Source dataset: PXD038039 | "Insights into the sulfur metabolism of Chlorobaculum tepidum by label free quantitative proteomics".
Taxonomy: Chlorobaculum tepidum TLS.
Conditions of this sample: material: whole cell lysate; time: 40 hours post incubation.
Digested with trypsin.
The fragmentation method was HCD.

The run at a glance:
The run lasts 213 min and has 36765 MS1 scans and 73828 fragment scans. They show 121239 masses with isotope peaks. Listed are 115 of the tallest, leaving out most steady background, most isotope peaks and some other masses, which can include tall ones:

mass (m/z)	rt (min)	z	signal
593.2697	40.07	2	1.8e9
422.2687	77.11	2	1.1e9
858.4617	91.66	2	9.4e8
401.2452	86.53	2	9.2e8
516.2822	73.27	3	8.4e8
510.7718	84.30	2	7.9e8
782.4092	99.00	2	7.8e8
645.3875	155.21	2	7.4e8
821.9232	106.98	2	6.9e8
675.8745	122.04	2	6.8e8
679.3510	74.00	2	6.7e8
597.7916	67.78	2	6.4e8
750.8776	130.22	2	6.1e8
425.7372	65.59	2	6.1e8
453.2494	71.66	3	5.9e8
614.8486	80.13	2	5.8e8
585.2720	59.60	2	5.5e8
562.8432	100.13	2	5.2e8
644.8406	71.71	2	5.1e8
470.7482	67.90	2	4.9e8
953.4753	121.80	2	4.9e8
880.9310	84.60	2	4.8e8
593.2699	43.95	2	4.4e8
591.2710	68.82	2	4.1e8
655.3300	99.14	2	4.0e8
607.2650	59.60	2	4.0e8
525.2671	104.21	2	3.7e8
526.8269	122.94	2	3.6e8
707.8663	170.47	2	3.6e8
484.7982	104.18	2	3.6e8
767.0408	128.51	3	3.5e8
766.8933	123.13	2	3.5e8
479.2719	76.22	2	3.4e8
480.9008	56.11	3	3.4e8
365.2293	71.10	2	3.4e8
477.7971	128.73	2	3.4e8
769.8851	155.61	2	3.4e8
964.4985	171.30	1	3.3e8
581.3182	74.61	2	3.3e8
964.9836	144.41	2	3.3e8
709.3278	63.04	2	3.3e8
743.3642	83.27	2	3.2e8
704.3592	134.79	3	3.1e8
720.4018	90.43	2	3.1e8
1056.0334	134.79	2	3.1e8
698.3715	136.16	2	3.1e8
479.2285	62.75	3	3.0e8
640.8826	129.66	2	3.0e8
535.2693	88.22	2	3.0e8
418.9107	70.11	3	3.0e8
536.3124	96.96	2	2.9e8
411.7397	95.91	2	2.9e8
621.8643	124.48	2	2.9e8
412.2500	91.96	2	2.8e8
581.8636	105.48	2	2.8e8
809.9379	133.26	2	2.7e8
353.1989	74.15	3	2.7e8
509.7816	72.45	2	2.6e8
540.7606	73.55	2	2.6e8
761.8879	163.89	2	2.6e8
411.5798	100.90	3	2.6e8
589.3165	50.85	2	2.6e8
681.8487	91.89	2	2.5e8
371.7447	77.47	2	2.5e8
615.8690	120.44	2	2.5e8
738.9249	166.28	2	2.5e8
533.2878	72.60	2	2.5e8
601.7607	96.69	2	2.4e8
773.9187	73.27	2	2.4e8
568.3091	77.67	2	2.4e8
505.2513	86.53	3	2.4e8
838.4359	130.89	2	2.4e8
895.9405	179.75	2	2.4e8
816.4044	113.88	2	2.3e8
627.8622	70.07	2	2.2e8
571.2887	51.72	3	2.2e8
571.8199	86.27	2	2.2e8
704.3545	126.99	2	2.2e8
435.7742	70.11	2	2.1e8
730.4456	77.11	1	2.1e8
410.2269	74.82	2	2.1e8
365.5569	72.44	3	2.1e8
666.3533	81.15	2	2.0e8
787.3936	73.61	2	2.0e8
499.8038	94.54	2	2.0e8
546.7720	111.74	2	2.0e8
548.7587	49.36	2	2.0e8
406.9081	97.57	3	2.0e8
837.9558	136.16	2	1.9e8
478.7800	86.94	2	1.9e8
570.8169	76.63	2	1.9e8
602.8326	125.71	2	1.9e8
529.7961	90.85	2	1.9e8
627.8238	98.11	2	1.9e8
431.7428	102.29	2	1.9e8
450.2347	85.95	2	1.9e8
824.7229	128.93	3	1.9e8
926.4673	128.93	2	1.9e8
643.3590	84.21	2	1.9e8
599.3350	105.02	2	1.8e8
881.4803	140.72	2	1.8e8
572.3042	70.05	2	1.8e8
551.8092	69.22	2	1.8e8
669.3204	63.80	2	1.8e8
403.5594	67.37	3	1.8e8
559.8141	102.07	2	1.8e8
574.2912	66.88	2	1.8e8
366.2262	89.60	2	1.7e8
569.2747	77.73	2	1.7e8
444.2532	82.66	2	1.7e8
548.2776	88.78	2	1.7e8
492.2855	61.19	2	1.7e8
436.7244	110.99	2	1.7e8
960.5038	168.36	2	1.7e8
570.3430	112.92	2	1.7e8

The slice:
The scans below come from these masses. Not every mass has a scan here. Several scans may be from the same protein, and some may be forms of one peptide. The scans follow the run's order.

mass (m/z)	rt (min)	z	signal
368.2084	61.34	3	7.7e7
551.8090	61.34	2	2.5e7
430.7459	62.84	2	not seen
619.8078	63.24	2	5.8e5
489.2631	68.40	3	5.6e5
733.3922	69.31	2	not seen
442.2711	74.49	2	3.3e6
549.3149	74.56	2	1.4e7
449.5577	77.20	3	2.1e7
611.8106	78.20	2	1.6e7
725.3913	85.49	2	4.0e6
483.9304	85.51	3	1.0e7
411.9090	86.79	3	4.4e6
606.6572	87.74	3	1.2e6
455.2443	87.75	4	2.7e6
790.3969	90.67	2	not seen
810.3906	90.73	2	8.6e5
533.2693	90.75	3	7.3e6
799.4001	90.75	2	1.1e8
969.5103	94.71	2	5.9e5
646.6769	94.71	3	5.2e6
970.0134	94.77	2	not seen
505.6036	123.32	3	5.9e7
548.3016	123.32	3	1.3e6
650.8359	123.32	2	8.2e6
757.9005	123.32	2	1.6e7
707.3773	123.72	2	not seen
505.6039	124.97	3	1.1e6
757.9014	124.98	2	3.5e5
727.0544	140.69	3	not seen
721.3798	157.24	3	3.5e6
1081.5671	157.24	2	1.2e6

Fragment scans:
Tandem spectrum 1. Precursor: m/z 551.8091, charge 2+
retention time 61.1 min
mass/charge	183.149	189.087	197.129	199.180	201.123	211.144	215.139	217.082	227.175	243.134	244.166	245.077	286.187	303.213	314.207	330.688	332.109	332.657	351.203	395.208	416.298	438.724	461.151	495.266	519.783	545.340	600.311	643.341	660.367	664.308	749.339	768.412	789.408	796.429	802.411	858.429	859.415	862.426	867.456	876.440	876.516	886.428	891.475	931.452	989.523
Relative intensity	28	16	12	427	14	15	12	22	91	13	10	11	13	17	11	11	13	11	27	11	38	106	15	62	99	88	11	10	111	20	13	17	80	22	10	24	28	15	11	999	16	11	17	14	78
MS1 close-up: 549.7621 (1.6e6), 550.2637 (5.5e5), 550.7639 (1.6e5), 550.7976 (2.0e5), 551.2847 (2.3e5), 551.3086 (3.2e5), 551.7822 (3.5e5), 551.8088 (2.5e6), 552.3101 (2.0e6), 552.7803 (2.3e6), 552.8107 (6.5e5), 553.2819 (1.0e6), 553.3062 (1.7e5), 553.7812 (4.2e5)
Interpreted peaks: 876.440 is y7; 199.180 is a2; 660.367 is y5; 438.724 is y7^2+; 227.175 is b2; 545.340 is y4; 789.408 is y6; 989.523 is y8; 495.266 is y8^2+; 416.298 is y3; 859.415 is y7-NH3; 858.429 is y7-H2O; 217.082 is internal SE; 303.213 is y2; 189.087 is internal SE-CO; 461.151 is internal SEDE; 201.123 is internal IS; 286.187 is y2-NH3; 332.109 is internal SED; 243.134 is internal EL; 215.139 is internal EL-CO; 245.077 is internal ED; 314.207 is b3; 330.688 is y5^2+; 395.208 is y6^2+; 643.341 is y5-NH3
Sequence: LISEDELKR
Confidence in the match: 99%
Not ruled out: nothing close
Source protein: Ribosome-recycling factor (frr, Q8KC49)

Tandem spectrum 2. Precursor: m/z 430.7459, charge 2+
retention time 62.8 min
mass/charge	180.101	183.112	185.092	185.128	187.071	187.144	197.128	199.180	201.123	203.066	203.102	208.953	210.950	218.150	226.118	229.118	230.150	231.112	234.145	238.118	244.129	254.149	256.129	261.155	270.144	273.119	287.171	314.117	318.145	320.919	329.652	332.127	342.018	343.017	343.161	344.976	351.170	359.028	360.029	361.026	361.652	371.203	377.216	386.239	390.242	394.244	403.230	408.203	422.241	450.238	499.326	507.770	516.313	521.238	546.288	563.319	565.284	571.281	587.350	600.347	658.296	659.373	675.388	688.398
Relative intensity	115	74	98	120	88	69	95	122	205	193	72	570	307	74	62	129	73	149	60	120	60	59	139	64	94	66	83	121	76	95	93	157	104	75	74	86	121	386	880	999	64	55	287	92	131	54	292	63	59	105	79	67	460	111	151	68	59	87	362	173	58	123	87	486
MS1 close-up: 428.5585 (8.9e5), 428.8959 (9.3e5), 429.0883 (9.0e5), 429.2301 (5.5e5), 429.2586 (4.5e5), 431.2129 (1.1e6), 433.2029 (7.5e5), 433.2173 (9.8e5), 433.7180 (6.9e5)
Interpreted peaks: 688.398 is y6; 516.313 is y4; 587.350 is y5; 403.230 is y3; 256.129 is b3-H2O; 273.119 is y2-NH3
Sequence: ATTALLDR
Confidence in the match: 99%
Not ruled out: nothing close
Source protein: Ribosome-recycling factor (frr, Q8KC49)

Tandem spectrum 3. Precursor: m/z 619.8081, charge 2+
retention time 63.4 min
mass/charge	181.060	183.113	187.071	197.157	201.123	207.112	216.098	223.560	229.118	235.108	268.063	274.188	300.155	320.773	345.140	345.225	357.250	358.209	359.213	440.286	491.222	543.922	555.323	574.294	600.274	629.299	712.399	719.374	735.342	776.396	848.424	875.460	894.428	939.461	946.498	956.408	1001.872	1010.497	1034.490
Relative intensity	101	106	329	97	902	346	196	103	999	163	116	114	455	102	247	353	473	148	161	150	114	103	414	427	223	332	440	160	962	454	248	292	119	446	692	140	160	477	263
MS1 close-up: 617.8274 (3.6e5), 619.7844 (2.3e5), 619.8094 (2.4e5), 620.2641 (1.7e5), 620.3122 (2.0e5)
Interpreted peaks: 229.118 is b2; 201.123 is a2; 946.498 is y9-CH4SO; 1010.497 is y9; 357.250 is y3; 300.155 is b3; 776.396 is y7; 939.461 is y8; 712.399 is y7-CH4SO; 207.112 is internal AY-CO; 875.460 is y8-CH4SO; 216.098 is internal SQ; 235.108 is internal AY; 719.374 is y6; 440.286 is y4-CH4SO
Sequence: VEAYGSQM(ox)PLK
Confidence in the match: 99%
Not ruled out: nothing close
Source protein: Ribosome-recycling factor (frr, Q8KC49)

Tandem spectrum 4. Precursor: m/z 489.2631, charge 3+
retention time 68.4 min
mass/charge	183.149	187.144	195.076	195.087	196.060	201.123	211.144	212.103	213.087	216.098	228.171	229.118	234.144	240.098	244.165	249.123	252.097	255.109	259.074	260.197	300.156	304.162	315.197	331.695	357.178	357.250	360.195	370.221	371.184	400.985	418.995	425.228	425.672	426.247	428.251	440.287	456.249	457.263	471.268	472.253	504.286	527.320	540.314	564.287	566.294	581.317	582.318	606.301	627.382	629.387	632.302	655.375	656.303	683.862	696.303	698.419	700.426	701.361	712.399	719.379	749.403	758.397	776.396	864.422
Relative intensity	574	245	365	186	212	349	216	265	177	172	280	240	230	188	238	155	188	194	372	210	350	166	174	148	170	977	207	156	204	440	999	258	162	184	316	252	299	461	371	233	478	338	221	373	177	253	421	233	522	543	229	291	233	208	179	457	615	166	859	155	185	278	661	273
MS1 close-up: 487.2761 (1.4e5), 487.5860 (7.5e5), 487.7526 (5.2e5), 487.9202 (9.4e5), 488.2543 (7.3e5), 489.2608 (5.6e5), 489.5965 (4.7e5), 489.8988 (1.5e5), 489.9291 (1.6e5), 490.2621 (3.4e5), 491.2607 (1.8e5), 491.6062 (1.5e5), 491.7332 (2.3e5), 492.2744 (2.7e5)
Against scan 3, the neutral mass is about 227.17 Da heavier. Shared peaks include scan 3's y3, y6 and y7. Shifted by that mass: scan 3's b3 to 527.320 (b5 here).
Interpreted peaks: 357.250 is y3; 712.399 is y7-CH4SO; 776.396 is y7; 504.286 is y4; 300.156 is internal VEA; 527.320 is b5; 428.251 is internal KVEA; 655.375 is y6-CH4SO; 228.171 is b2; 440.287 is y4-CH4SO; 211.144 is b2-NH3; 260.197 is y2; 683.862 is y12^2+; 360.195 is y6^2+; 701.361 is y6-H2O; 719.379 is y6
Sequence: VKVEAYGSQM(ox)PLK
Confidence in the match: 99%
Not ruled out: nothing close
Source protein: Ribosome-recycling factor (frr, Q8KC49)

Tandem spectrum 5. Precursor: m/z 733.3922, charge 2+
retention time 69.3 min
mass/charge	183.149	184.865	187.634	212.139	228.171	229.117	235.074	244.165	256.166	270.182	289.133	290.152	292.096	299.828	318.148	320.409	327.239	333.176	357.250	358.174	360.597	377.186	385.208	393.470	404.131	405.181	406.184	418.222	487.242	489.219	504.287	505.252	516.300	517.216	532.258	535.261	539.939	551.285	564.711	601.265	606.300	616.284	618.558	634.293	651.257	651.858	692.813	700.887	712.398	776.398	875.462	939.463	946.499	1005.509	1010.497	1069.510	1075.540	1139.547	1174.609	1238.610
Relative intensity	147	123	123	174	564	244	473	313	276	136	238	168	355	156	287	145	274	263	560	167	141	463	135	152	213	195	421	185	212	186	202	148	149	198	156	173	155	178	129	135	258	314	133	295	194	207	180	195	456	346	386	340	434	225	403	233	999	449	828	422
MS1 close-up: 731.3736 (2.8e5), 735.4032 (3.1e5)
Same neutral mass as scan 4, in a different charge state. Recurring here: scan 4's b2, y3, y4 and y7.
Interpreted peaks: 1075.540 is y10-CH4SO; 1174.609 is y11-CH4SO; 228.171 is b2; 357.250 is y3; 712.398 is y7-CH4SO; 1139.547 is y10; 946.499 is y9-CH4SO; 1238.610 is y11; 1010.497 is y9; 875.462 is y8-CH4SO; 776.398 is y7; 939.463 is y8; 327.239 is b3; 504.287 is y4
Sequence: VKVEAYGSQM(ox)PLK
Confidence in the match: 99%
Not ruled out: nothing close
Source protein: Ribosome-recycling factor (frr, Q8KC49)

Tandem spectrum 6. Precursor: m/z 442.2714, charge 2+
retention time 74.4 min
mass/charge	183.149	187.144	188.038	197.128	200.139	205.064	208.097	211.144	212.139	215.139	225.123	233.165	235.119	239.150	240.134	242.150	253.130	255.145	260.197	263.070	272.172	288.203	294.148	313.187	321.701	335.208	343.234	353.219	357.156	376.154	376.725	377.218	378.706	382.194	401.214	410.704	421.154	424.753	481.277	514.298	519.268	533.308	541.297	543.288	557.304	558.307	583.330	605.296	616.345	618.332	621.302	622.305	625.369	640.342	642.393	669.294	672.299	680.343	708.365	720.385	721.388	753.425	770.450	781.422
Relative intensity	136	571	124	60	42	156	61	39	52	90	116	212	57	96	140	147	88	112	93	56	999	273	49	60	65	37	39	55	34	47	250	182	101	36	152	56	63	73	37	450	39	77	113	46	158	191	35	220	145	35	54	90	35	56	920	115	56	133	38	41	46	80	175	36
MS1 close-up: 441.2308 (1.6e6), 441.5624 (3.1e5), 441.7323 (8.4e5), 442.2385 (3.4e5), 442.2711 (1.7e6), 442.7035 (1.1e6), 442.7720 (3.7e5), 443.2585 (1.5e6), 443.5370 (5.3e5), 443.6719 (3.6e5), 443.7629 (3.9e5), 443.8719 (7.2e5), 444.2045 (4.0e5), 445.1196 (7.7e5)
Interpreted peaks: 272.172 is y2; 642.393 is y5; 514.298 is y4; 376.725 is y6-H2O^2+; 233.165 is b4-H2O^2+; 377.218 is y6-NH3^2+; 770.450 is y6; 401.214 is y3; 242.150 is b2; 225.123 is b2-NH3; 255.145 is y2-NH3; 753.425 is y6-NH3; 321.701 is y5^2+; 313.187 is y5-NH3^2+; 353.219 is b3-NH3; 625.369 is y5-NH3
Sequence: IQKIEPR
Confidence in the match: 99%
Not ruled out: nothing close
Source protein: Ribosome-recycling factor (frr, Q8KC49)

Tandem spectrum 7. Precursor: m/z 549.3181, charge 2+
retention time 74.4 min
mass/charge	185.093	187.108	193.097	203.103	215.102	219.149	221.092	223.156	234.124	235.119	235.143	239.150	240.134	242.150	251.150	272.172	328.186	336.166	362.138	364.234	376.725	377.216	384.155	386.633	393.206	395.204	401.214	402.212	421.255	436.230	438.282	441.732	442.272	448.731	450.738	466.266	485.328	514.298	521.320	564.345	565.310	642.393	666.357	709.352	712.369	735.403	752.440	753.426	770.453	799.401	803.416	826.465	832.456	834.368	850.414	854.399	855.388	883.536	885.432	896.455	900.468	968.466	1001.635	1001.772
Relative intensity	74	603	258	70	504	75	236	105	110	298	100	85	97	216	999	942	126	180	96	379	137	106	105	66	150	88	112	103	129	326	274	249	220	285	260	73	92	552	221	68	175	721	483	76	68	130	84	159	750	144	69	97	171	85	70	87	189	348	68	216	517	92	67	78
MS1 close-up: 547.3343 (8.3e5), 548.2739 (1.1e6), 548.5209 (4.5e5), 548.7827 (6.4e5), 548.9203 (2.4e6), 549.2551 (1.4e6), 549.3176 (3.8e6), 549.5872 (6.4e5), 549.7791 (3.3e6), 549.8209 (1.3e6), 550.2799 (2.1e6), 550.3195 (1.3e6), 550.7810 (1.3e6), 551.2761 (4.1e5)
Relative to scan 6, this peptide measures about 214.09 Da heavier. Shared peaks include scan 6's y2, y3, y4, y5 and y6.
Interpreted peaks: 272.172 is y2; 770.453 is y6; 642.393 is y5; 187.108 is a2; 514.298 is y4; 215.102 is b2; 883.536 is y7; 442.272 is y7^2+; 753.426 is y6-NH3; 376.725 is y6-H2O^2+; 328.186 is b3; 401.214 is y3; 377.216 is y6-NH3^2+; 826.465 is b7; 752.440 is y6-H2O
Sequence: DVIQKIEPR
Confidence in the match: 99%
Not ruled out: nothing close
Source protein: Ribosome-recycling factor (frr, Q8KC49)
Another precursor seems to contribute: TTPSM(ox)VAFTK (2+), giving 203.103 is b2; 466.266 is y4; 712.369 is y6; 799.401 is y7; 896.455 is y8

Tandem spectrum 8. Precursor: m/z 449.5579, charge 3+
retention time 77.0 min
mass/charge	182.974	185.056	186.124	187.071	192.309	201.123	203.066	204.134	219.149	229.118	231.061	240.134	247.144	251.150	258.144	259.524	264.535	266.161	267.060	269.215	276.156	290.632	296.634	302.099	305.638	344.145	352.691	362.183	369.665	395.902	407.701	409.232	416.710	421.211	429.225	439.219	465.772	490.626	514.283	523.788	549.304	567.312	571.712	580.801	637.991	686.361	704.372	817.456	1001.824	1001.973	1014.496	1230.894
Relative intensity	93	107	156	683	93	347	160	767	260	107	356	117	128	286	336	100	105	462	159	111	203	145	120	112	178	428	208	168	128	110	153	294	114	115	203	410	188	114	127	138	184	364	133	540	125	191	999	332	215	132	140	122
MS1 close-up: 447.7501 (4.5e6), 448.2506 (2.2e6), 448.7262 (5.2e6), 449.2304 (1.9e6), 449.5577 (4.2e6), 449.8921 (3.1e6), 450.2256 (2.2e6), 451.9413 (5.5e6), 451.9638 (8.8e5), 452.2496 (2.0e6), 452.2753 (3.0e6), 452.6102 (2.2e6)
Interpreted peaks: 704.372 is y5; 187.071 is b2; 580.801 is y9^2+; 266.161 is internal HK; 344.145 is internal DDL; 439.219 is y3; 567.312 is y4; 231.061 is internal DD; 201.123 is internal DL-CO; 258.144 is y2-H2O; 817.456 is y6; 409.232 is y6^2+; 251.150 is internal LH; 352.691 is y5^2+; 429.225 is internal HKY; 276.156 is y2; 686.361 is y5-H2O; 465.772 is y7^2+; 549.304 is y4-H2O; 203.066 is internal DD-CO; 514.283 is y8-H2O^2+; 421.211 is y3-H2O; 302.099 is b3; 229.118 is internal DL
Sequence: DADDLLHKYEK
Confidence in the match: 99%
Not ruled out: nothing close
Source protein: Ribosome-recycling factor (frr, Q8KC49)

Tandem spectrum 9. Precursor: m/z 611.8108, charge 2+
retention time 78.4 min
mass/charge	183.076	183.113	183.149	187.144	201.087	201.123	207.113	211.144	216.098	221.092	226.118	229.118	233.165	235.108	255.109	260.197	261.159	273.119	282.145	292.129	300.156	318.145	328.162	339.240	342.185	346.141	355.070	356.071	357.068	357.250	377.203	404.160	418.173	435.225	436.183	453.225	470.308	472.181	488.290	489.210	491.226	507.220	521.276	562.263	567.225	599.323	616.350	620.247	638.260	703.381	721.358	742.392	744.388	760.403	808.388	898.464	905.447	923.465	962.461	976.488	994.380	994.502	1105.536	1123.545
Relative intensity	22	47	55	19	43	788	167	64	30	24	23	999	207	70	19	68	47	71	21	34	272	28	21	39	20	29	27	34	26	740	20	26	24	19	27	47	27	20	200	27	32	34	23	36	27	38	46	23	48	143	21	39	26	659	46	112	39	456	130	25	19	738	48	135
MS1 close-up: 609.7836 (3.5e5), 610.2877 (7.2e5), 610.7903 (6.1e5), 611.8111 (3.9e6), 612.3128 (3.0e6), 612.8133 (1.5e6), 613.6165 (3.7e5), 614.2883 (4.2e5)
Relative to scan 3, the neutral mass is about 15.99 Da lighter. Shared peaks include scan 3's b2, b3 and y3. Moved by the same mass: scan 3's y6 to 703.381, y7 to 760.403, y8 to 923.465, y9 to 994.502.
Interpreted peaks: 229.118 is b2; 201.123 is a2; 357.250 is y3; 994.502 is y9; 760.403 is y7; 923.465 is y8; 300.156 is b3; 488.290 is y4; 207.113 is internal AY-CO; 703.381 is y6; 1123.545 is y10; 273.119 is internal GSQ; 235.108 is internal AY; 260.197 is y2; 211.144 is internal PL; 183.149 is internal PL-CO; 1105.536 is y10-H2O; 616.350 is y5; 201.087 is internal EA; 339.240 is y3-H2O; 742.392 is y7-H2O; 599.323 is y5-NH3; 292.129 is internal AYG; 216.098 is internal SQ; 436.183 is internal YGSQ; 404.160 is internal GSQM; 976.488 is y9-H2O; 221.092 is internal YG; 183.076 is internal EA-H2O; 282.145 is b3-H2O; 342.185 is internal MPL; 255.109 is internal GSQ-H2O
Sequence: VEAYGSQMPLK
Confidence in the match: 99%
Not ruled out: nothing close
Source protein: Ribosome-recycling factor (frr, Q8KC49)
Another precursor seems to contribute: FIGPSAEM(ox)INK (2+), giving 261.159 is b2; 521.276 is y4; 721.358 is y6; 808.388 is y7; 962.461 is b9

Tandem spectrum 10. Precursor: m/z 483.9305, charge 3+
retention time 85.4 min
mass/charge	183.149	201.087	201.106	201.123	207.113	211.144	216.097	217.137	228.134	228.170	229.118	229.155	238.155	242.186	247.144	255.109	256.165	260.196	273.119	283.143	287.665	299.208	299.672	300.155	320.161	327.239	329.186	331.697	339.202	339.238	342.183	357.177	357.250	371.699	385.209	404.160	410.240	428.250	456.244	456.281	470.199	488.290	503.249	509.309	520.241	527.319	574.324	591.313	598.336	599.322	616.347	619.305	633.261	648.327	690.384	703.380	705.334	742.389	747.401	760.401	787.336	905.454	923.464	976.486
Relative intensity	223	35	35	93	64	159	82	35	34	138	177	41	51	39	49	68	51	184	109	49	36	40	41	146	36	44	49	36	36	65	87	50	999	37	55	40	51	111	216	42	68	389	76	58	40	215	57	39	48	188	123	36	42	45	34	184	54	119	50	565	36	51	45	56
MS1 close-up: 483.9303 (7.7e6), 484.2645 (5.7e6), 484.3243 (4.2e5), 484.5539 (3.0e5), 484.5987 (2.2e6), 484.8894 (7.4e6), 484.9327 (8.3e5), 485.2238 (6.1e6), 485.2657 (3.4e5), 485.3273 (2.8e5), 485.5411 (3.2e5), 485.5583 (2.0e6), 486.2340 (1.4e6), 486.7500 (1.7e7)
Compared with scan 4, this peptide measures about 16.00 Da lighter. Recurring here: that scan's b2, b5, y2 and y3. Shifted by that mass: scan 4's y4 to 488.290, y6 to 703.380, y7 to 760.401.
Interpreted peaks: 357.250 is y3; 760.401 is y7; 488.290 is y4; 527.319 is b5; 599.322 is y5-NH3; 703.380 is y6; 260.196 is y2; 229.118 is internal VE; 211.144 is b2-NH3; 300.155 is internal VEA; 228.170 is b2; 616.347 is y5; 742.389 is y7-H2O; 428.250 is internal KVEA; 273.119 is internal GSQ; 201.123 is internal VE-CO; 342.183 is internal MPL; 216.097 is internal SQ; 255.109 is internal GSQ-H2O; 339.238 is y3-H2O; 509.309 is b5-H2O; 976.486 is y9-H2O; 905.454 is y8-H2O; 747.401 is b7; 923.464 is y8; 327.239 is b3; 456.281 is b4; 404.160 is internal GSQM; 242.186 is y2-H2O; 371.699 is y7-H2O^2+; 201.087 is internal EA; 690.384 is b6
Sequence: VKVEAYGSQMPLK
Confidence in the match: 99%
Not ruled out: nothing close
Source protein: Ribosome-recycling factor (frr, Q8KC49)

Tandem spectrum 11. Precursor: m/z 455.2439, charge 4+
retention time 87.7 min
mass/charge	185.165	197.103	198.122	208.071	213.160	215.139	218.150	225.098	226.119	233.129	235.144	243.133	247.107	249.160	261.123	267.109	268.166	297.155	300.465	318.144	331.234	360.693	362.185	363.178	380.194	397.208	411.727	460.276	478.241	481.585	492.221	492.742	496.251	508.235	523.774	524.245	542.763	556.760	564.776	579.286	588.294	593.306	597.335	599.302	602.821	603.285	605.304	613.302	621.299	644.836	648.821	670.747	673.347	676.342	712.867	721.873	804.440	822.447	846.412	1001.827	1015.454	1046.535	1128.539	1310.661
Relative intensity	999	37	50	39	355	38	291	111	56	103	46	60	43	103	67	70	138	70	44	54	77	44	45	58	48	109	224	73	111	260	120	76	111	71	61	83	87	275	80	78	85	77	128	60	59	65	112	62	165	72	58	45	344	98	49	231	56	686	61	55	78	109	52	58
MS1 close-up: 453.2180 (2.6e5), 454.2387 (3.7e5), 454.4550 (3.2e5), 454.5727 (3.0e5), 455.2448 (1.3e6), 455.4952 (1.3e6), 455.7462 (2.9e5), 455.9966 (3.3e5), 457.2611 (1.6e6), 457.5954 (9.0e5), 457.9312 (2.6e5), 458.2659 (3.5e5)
Interpreted peaks: 185.165 is a2; 822.447 is y7; 213.160 is b2; 673.347 is y12^2+; 218.150 is y2; 481.585 is y13^3+; 721.873 is y13^2+; 411.727 is y7^2+; 621.299 is internal PGLESH; 268.166 is internal PGL; 597.335 is y5; 492.221 is internal PQHE; 605.304 is internal PQHEL; 225.098 is internal SH; 1046.535 is y9; 397.208 is internal PGLE; 233.129 is internal YP-CO; 676.342 is internal PQHELA; 588.294 is y10^2+; 579.286 is y10-H2O^2+; 331.234 is y3; 460.276 is y4; 644.836 is y11^2+; 267.109 is internal HE; 261.123 is internal YP; 523.774 is y9^2+; 243.133 is internal LE; 363.178 is internal HPQ; 226.119 is internal PQ; 804.440 is y7-H2O; 318.144 is internal YPG; 198.122 is internal PQ-CO; 712.867 is y13-H2O^2+; 380.194 is internal HEL; 362.185 is internal HEL-H2O; 215.139 is internal LE-CO; 197.103 is internal SH-CO
Sequence: VIYPGLESHPQHELAK
Confidence in the match: 99%
Not ruled out: nothing close
Source protein: Trans-sulfuration enzyme family protein (CT0701, Q8KEI8)

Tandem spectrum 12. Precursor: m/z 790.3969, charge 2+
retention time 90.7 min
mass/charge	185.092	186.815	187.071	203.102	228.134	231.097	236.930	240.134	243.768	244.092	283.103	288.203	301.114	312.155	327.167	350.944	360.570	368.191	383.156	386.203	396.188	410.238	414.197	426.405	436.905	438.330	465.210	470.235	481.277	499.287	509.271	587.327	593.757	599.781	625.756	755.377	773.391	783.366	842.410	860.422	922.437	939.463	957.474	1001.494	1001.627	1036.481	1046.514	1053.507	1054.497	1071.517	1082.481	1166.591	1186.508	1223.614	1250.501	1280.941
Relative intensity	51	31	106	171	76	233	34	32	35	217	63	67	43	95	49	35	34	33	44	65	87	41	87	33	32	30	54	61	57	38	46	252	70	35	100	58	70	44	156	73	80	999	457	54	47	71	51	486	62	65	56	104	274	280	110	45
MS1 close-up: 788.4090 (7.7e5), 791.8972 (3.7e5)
Interpreted peaks: no assignments
Sequence: unassigned

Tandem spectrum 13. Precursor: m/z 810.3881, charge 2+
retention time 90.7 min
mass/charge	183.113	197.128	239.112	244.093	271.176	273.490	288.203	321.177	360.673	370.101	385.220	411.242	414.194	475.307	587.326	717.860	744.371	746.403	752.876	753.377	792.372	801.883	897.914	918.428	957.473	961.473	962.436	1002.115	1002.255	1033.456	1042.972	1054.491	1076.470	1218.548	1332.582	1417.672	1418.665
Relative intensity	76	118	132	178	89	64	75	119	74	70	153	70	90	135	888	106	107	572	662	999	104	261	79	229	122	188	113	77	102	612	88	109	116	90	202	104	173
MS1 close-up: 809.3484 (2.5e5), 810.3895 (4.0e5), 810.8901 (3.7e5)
Interpreted peaks: no assignments
Sequence: unidentified

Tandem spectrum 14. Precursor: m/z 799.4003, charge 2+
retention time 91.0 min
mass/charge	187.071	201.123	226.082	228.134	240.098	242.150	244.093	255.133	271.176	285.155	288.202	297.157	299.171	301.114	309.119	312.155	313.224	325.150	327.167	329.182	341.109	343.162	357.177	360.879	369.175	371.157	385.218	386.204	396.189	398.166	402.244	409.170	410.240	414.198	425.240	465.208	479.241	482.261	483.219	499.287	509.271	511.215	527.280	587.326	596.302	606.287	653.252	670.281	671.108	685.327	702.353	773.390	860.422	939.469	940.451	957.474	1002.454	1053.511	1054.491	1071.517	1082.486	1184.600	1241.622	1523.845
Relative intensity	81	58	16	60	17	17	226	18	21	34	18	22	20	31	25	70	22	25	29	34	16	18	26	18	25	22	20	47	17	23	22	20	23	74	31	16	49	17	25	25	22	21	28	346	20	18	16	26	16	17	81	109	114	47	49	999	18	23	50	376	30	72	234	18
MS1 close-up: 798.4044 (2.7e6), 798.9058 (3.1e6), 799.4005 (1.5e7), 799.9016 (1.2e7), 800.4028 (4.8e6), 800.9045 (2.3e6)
Interpreted peaks: 957.474 is y9; 1071.517 is y10; 587.326 is y5; 1241.622 is y12; 244.093 is b3; 860.422 is y8; 773.390 is y7; 187.071 is b2; 702.353 is y6; 414.198 is b5; 1184.600 is y11; 228.134 is internal LN; 1054.491 is y10-NH3; 479.241 is y9^2+; 940.451 is y9-NH3; 939.469 is y9-H2O; 386.204 is a5; 285.155 is internal GLN; 329.182 is a4; 301.114 is internal DGQ; 527.280 is b6; 357.177 is b4; 499.287 is a6; 1053.511 is y10-H2O; 371.157 is internal PSAD; 402.244 is y3; 509.271 is b6-H2O; 271.176 is y2-NH3; 385.218 is y3-NH3; 299.171 is internal AGLG; 288.202 is y2; 685.327 is y6-NH3; 396.189 is b5-H2O; 242.150 is internal AGL; 226.082 is b3-H2O
Sequence: DAGLGLNPSADGQNIR
Confidence in the match: 99%
Not ruled out: nothing close
Source protein: Ribosome-recycling factor (frr, Q8KC49)

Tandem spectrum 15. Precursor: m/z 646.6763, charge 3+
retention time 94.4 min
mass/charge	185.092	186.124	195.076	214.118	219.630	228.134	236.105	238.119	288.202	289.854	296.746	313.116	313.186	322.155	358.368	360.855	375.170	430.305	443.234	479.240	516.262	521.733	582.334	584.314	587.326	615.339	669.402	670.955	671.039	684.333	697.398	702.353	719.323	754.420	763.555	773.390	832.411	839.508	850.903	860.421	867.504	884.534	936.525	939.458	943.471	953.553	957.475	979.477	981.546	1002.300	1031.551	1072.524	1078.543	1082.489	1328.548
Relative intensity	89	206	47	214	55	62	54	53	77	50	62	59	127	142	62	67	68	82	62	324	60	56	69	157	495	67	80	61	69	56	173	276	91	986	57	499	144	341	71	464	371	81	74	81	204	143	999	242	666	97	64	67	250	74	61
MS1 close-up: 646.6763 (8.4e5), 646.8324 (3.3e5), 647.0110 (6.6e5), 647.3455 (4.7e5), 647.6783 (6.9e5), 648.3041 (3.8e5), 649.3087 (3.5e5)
Against scan 14, this peptide measures about 340.22 Da heavier. The peaks in common include that scan's y2, y5, y6, y7, y8, y9 and y9^2+. Shifted by that mass: scan 14's b3 to 584.314 (b6 here), b4 to 697.398 (b7 here), b5 to 754.420 (b8 here), b6 to 867.504 (b9 here).
Interpreted peaks: 957.475 is y9; 754.420 is b8; 981.546 is b10; 773.390 is y7; 587.326 is y5; 860.421 is y8; 867.504 is b9; 839.508 is a9; 479.240 is y9^2+; 702.353 is y6; 697.398 is b7; 584.314 is b6; 953.553 is a10; 185.092 is internal PS; 939.458 is y9-H2O; 669.402 is a7; 288.202 is y2; 228.134 is internal LN
Sequence: AIRDAGLGLNPSADGQNIR
Confidence in the match: 99%
Not ruled out: nothing close
Source protein: Ribosome-recycling factor (frr, Q8KC49)

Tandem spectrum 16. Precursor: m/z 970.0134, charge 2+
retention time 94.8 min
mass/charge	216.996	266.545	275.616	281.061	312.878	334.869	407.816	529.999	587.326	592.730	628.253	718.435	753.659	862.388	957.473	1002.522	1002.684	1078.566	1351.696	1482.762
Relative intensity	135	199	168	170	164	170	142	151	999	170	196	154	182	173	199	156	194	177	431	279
Interpreted peaks: 587.326 is y5; 1351.696 is b14; 1482.762 is y15; 957.473 is y9
Sequence: AIRDAGLGLNPSADGQNIR with an M+1 precursor
Confidence in the match: 60%
Not ruled out: nothing close
Source protein: Ribosome-recycling factor (frr, Q8KC49), if the peptide is right

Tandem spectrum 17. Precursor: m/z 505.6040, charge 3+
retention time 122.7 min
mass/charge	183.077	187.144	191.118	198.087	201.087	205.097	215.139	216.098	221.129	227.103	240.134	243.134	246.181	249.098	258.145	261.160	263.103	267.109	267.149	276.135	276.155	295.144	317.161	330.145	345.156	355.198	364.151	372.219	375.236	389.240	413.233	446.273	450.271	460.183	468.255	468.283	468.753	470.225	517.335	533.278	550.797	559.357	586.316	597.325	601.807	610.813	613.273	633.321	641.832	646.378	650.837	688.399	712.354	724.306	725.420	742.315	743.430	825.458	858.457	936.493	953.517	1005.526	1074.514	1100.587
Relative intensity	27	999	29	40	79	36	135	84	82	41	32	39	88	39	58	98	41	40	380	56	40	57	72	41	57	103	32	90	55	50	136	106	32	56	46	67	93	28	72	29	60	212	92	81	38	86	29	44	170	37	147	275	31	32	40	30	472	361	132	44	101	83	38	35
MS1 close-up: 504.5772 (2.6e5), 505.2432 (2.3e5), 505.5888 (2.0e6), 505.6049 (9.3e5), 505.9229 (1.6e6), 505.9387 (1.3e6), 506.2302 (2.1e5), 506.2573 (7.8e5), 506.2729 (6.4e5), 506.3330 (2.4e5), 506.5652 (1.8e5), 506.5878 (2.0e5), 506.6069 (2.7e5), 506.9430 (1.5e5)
Interpreted peaks: 187.144 is a2; 825.458 is y7; 688.399 is y6; 559.357 is y5; 641.832 is y11-H2O^2+; 650.837 is y11^2+; 413.233 is y7^2+; 215.139 is b2; 446.273 is y4; 953.517 is y8; 468.753 is y8-NH3^2+; 586.316 is y10^2+; 201.087 is internal EA; 550.797 is y9^2+; 276.135 is internal FQ; 375.236 is y3; 468.255 is y8-H2O^2+; 936.493 is y8-NH3; 267.109 is internal HE; 249.098 is internal HE-H2O; 243.134 is internal IE; 1100.587 is y9; 183.077 is internal EA-H2O
Sequence: TIEAFQHELASIR
Confidence in the match: 99%
Not ruled out: nothing close
Source protein: Ribosome-recycling factor (frr, Q8KC49)

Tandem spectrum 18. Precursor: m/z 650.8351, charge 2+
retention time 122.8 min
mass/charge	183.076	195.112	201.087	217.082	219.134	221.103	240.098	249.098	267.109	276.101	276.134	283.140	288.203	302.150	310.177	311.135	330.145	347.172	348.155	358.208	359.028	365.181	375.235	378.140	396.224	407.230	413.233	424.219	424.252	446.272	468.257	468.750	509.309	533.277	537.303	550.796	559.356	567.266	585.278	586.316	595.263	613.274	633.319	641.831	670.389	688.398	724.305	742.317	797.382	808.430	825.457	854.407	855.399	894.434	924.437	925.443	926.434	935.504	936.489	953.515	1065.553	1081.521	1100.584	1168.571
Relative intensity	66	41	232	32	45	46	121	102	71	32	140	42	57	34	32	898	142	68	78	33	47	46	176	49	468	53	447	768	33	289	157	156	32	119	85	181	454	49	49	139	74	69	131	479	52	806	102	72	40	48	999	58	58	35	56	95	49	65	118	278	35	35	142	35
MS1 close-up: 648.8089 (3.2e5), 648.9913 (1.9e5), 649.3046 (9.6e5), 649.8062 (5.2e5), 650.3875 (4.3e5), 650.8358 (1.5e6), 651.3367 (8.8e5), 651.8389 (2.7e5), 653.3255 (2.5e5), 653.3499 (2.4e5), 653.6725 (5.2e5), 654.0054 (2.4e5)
Relative to scan 17, the neutral mass is about 214.13 Da lighter. The two peak together, so the shorter may have broken off the longer in the ion source. The peaks in common include scan 17's y5, y6, y7, y7^2+, y8, y9, y9^2+ and y10^2+.
Interpreted peaks: 825.457 is y7; 688.398 is y6; 641.831 is p-H2O^2+; 559.356 is y5; 413.233 is y7^2+; 446.272 is y4; 953.515 is y8; 201.087 is b2; 550.796 is y9^2+; 375.235 is y3; 468.257 is y8-H2O^2+; 468.750 is y8-NH3^2+; 330.145 is b3-H2O; 1100.584 is y9; 276.134 is internal FQ; 586.316 is y10^2+; 936.489 is y8-NH3; 724.305 is b6-H2O; 249.098 is internal HE-H2O; 348.155 is b3; 595.263 is b5-H2O; 742.317 is b6; 267.109 is internal HE; 613.274 is b5; 347.172 is internal AFQ; 183.076 is b2-H2O; 935.504 is y8-H2O; 855.399 is b7; 288.203 is y2; 670.389 is y6-H2O; 585.278 is a5; 926.434 is b8; 808.430 is y7-NH3; 358.208 is y3-NH3
Sequence: EAFQHELASIR
Confidence in the match: 99%
Not ruled out: nothing close
Source protein: Ribosome-recycling factor (frr, Q8KC49)

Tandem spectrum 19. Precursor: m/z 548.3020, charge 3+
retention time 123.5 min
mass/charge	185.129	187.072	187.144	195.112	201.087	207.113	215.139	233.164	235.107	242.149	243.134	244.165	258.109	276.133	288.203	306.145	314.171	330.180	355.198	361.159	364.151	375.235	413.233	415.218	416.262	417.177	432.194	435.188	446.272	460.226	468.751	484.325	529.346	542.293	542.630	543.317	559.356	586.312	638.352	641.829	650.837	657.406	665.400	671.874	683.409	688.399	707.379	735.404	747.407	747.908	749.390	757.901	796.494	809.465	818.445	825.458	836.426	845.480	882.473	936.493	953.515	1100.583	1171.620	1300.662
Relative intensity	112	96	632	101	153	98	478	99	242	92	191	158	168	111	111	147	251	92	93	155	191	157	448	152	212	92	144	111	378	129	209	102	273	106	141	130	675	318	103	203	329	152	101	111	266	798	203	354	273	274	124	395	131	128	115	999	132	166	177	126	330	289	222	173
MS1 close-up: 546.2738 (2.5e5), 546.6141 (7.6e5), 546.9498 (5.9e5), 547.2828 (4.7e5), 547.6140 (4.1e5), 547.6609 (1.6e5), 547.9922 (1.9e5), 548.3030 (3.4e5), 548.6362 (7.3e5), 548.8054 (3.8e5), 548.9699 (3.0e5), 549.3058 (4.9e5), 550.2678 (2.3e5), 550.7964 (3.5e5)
Compared with scan 17, this peptide measures about 128.09 Da heavier. The peaks in common include that scan's y5, y6, y7, y7^2+, y8, y9, y10^2+ and y11^2+.
Interpreted peaks: 825.458 is y7; 688.399 is y6; 559.356 is y5; 187.144 is internal TI-CO; 215.139 is internal TI; 413.233 is y7^2+; 757.901 is y13^2+; 446.272 is y4; 953.515 is y8; 650.837 is y11^2+; 586.312 is y10^2+; 1100.583 is y9; 314.171 is internal IEA; 1171.620 is y10; 468.751 is y8-NH3^2+; 707.379 is y12^2+; 641.829 is y11-H2O^2+; 243.134 is internal IE; 1300.662 is y11; 375.235 is y3; 201.087 is internal EA; 415.218 is internal TIEA; 542.630 is p-NH3^3+; 543.317 is b5; 936.493 is y8-NH3; 749.390 is y13-NH3^2+; 818.445 is b7; 185.129 is internal LA; 276.133 is internal FQ; 288.203 is y2; 542.293 is p-H2O^3+
Sequence: KTIEAFQHELASIR
Confidence in the match: 99%
Not ruled out: nothing close
Source protein: Ribosome-recycling factor (frr, Q8KC49)

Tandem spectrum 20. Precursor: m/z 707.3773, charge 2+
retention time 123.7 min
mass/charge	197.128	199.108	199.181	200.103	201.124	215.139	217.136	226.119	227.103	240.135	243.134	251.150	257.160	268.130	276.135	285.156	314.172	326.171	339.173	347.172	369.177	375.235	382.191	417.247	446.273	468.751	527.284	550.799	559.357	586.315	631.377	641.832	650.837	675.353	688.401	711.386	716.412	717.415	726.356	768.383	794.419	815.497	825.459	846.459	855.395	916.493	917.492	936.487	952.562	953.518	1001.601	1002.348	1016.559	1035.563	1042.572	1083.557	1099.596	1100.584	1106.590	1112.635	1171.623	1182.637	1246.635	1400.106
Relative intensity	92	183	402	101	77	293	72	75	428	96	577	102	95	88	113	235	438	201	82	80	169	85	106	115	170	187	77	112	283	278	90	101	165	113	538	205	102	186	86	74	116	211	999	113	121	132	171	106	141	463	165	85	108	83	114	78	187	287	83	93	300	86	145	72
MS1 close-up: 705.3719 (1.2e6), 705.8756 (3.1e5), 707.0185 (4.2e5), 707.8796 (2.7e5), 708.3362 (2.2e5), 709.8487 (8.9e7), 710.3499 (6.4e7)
Relative to scan 17, the neutral mass is about 101.05 Da lighter. Shared peaks include that scan's y5, y6, y7, y8, y9, y9^2+, y10^2+ and y11^2+.
Interpreted peaks: 825.459 is y7; 243.134 is b2; 688.401 is y6; 953.518 is y8; 314.172 is b3; 1171.623 is y10; 215.139 is a2; 1100.584 is y9; 559.357 is y5; 586.315 is y10^2+; 468.751 is y8-NH3^2+; 446.273 is y4; 650.837 is y11^2+; 855.395 is b7; 276.135 is internal FQ; 550.799 is y9^2+; 936.487 is y8-NH3; 641.832 is y11-H2O^2+; 726.356 is b6; 375.235 is y3; 347.172 is internal AFQ; 1083.557 is y9-NH3; 201.124 is internal SI
Sequence: IEAFQHELASIR
Confidence in the match: 99%
Not ruled out: nothing close
Source protein: Ribosome-recycling factor (frr, Q8KC49)

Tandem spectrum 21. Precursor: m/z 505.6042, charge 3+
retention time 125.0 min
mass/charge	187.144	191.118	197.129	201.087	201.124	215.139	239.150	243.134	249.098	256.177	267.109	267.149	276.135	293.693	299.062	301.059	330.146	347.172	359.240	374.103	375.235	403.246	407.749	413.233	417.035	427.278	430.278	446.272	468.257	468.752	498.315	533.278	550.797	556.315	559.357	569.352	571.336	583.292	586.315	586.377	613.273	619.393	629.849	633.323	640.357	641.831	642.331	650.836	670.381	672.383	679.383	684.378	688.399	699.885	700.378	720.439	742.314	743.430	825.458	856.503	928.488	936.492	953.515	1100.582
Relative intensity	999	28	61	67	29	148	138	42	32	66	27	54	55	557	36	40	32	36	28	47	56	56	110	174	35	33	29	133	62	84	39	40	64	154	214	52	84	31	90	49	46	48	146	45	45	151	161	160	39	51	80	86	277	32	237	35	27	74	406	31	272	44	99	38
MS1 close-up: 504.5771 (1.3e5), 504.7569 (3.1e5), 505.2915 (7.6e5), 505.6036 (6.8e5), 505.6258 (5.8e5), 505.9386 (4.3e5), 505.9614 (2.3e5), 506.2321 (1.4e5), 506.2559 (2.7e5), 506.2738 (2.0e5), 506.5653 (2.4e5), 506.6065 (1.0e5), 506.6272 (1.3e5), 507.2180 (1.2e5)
Same precursor as scan 17, but 2 min later. Shared peaks include scan 17's y6, y7, y7^2+, y8, y9, y9^2+, y10^2+ and y11^2+.
Interpreted peaks: 187.144 is a2; 825.458 is y7; 688.399 is y6; 559.357 is y5; 413.233 is y7^2+; 642.331 is y11-H2O^2+ isotope; 650.836 is y11^2+; 641.831 is y11-H2O^2+; 215.139 is b2; 446.272 is y4; 953.515 is y8; 586.315 is y10^2+; 468.752 is y8-NH3^2+; 201.087 is internal EA; 550.797 is y9^2+; 468.257 is y8-H2O^2+; 197.129 is b2-H2O; 375.235 is y3; 276.135 is internal FQ; 936.492 is y8-NH3; 243.134 is internal IE; 1100.582 is y9; 347.172 is internal AFQ; 249.098 is internal HE-H2O; 201.124 is internal SI; 267.109 is internal HE
Sequence: TIEAFQHELASIR
Confidence in the match: 99%
Not ruled out: nothing close
Source protein: Ribosome-recycling factor (frr, Q8KC49)
Another precursor seems to contribute: VRFPAELDAAIRR (3+), giving 256.177 is b2; 403.246 is b3; 571.336 is b5; 586.377 is y5; 700.378 is b6; 928.488 is b8

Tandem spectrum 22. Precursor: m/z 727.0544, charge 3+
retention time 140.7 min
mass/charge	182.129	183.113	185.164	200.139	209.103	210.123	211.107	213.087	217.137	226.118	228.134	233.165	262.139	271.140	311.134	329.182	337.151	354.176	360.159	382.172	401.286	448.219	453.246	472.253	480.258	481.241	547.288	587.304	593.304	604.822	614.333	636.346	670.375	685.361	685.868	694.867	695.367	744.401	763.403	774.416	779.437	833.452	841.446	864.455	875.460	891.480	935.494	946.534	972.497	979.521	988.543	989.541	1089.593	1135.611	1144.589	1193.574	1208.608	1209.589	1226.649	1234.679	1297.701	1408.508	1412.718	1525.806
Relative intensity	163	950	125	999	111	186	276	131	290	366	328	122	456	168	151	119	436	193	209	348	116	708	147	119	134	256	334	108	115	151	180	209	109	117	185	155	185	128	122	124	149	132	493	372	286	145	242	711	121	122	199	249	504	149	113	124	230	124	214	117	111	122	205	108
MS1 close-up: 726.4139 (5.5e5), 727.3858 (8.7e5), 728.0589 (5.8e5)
Interpreted peaks: 200.139 is a2; 448.219 is y3; 1089.593 is y9; 841.446 is y15^2+; 262.139 is y2; 864.455 is b9-H2O; 382.172 is b4-NH3; 547.288 is y4; 228.134 is b2; 875.460 is y7; 211.107 is b2-NH3; 481.241 is b5-NH3; 935.494 is b10-H2O; 1226.649 is y10; 636.346 is b7-H2O; 1412.718 is y12; 988.543 is y8; 210.123 is b2-H2O; 695.367 is b14-NH3^2+ isotope; 271.140 is internal VGN; 694.867 is b14-NH3^2+; 604.822 is y10-H2O^2+; 453.246 is internal HTLT; 480.258 is b5-H2O; 744.401 is b15-NH3^2+; 774.416 is y6; 763.403 is y13^2+; 329.182 is internal TVQ; 1297.701 is y11; 209.103 is internal AH; 1525.806 is y13; 587.304 is b12-H2O^2+
Sequence: QVGNVGVLDAHTLTVQVWDK
Confidence in the match: 99%
Not ruled out: nothing close
Source protein: Ribosome-recycling factor (frr, Q8KC49)

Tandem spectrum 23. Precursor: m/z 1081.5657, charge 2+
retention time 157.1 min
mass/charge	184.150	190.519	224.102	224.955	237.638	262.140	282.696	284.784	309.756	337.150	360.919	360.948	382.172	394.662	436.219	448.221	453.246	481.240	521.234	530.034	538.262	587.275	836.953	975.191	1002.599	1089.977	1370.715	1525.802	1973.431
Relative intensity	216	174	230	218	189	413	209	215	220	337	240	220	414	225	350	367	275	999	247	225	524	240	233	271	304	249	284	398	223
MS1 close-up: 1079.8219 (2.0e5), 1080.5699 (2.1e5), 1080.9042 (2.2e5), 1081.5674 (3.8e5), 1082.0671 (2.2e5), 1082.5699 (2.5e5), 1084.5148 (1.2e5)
Against scan 22, the neutral mass is about 17.02 Da lighter. Shared peaks include scan 22's y2, y3 and y13.
Interpreted peaks: 481.240 is b5; 538.262 is b6; 382.172 is b4; 262.140 is y2; 1525.802 is y13; 448.221 is y3; 1370.715 is b14-H2O; 453.246 is a5; 521.234 is b6-NH3
Sequence: (pyro)-QVGNVGVLDAHTLTVQVWDK
Confidence in the match: 90%
Not ruled out: nothing close
Source protein: Ribosome-recycling factor (frr, Q8KC49)

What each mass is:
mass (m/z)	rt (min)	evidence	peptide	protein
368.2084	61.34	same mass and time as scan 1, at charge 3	LISEDELKR	frr
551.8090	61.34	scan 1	LISEDELKR	frr
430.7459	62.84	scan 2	ATTALLDR	frr
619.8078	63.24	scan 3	VEAYGSQM(ox)PLK	frr
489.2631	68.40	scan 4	VKVEAYGSQM(ox)PLK	frr
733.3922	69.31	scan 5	VKVEAYGSQM(ox)PLK	frr
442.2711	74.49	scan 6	IQKIEPR	frr
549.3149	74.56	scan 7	DVIQKIEPR	frr
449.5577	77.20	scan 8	DADDLLHKYEK	frr
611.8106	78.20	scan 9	VEAYGSQMPLK	frr
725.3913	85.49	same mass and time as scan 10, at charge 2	VKVEAYGSQMPLK	frr
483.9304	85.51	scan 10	VKVEAYGSQMPLK	frr
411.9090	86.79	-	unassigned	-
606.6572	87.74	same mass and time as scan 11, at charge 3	VIYPGLESHPQHELAK	Trans-sulfuration enzyme family protein (Q8KEI8)
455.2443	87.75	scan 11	VIYPGLESHPQHELAK	Trans-sulfuration enzyme family protein (Q8KEI8)
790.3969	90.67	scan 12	unassigned	-
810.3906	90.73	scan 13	unassigned	-
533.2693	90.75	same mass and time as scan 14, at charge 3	DAGLGLNPSADGQNIR	frr
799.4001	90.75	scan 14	DAGLGLNPSADGQNIR	frr
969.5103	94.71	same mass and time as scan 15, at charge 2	AIRDAGLGLNPSADGQNIR	frr
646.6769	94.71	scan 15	AIRDAGLGLNPSADGQNIR	frr
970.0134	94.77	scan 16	AIRDAGLGLNPSADGQNIR with an M+1 precursor (uncertain)	frr, if the peptide is right
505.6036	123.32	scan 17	TIEAFQHELASIR	frr
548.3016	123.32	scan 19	KTIEAFQHELASIR	frr
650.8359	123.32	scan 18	EAFQHELASIR	frr
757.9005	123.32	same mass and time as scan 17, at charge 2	TIEAFQHELASIR	frr
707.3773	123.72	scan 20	IEAFQHELASIR	frr
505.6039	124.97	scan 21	TIEAFQHELASIR	frr
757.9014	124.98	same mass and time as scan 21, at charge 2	TIEAFQHELASIR	frr
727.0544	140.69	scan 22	QVGNVGVLDAHTLTVQVWDK	frr
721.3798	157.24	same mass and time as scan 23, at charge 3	(pyro)-QVGNVGVLDAHTLTVQVWDK	frr
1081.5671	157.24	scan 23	(pyro)-QVGNVGVLDAHTLTVQVWDK	frr

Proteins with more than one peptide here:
- Scans 1, 2, 3, 4, 5, 6, 7, 8, 9, 10, 14, 15, 17, 18, 19, 20, 21, 22 and 23: 14 peptides of Ribosome-recycling factor (frr, Q8KC49). These scans cover residues 5-13, 16-29, 33-73, 82-100, 148-156 and 160-170 of its 186 residues. Scan 16 may belong here too.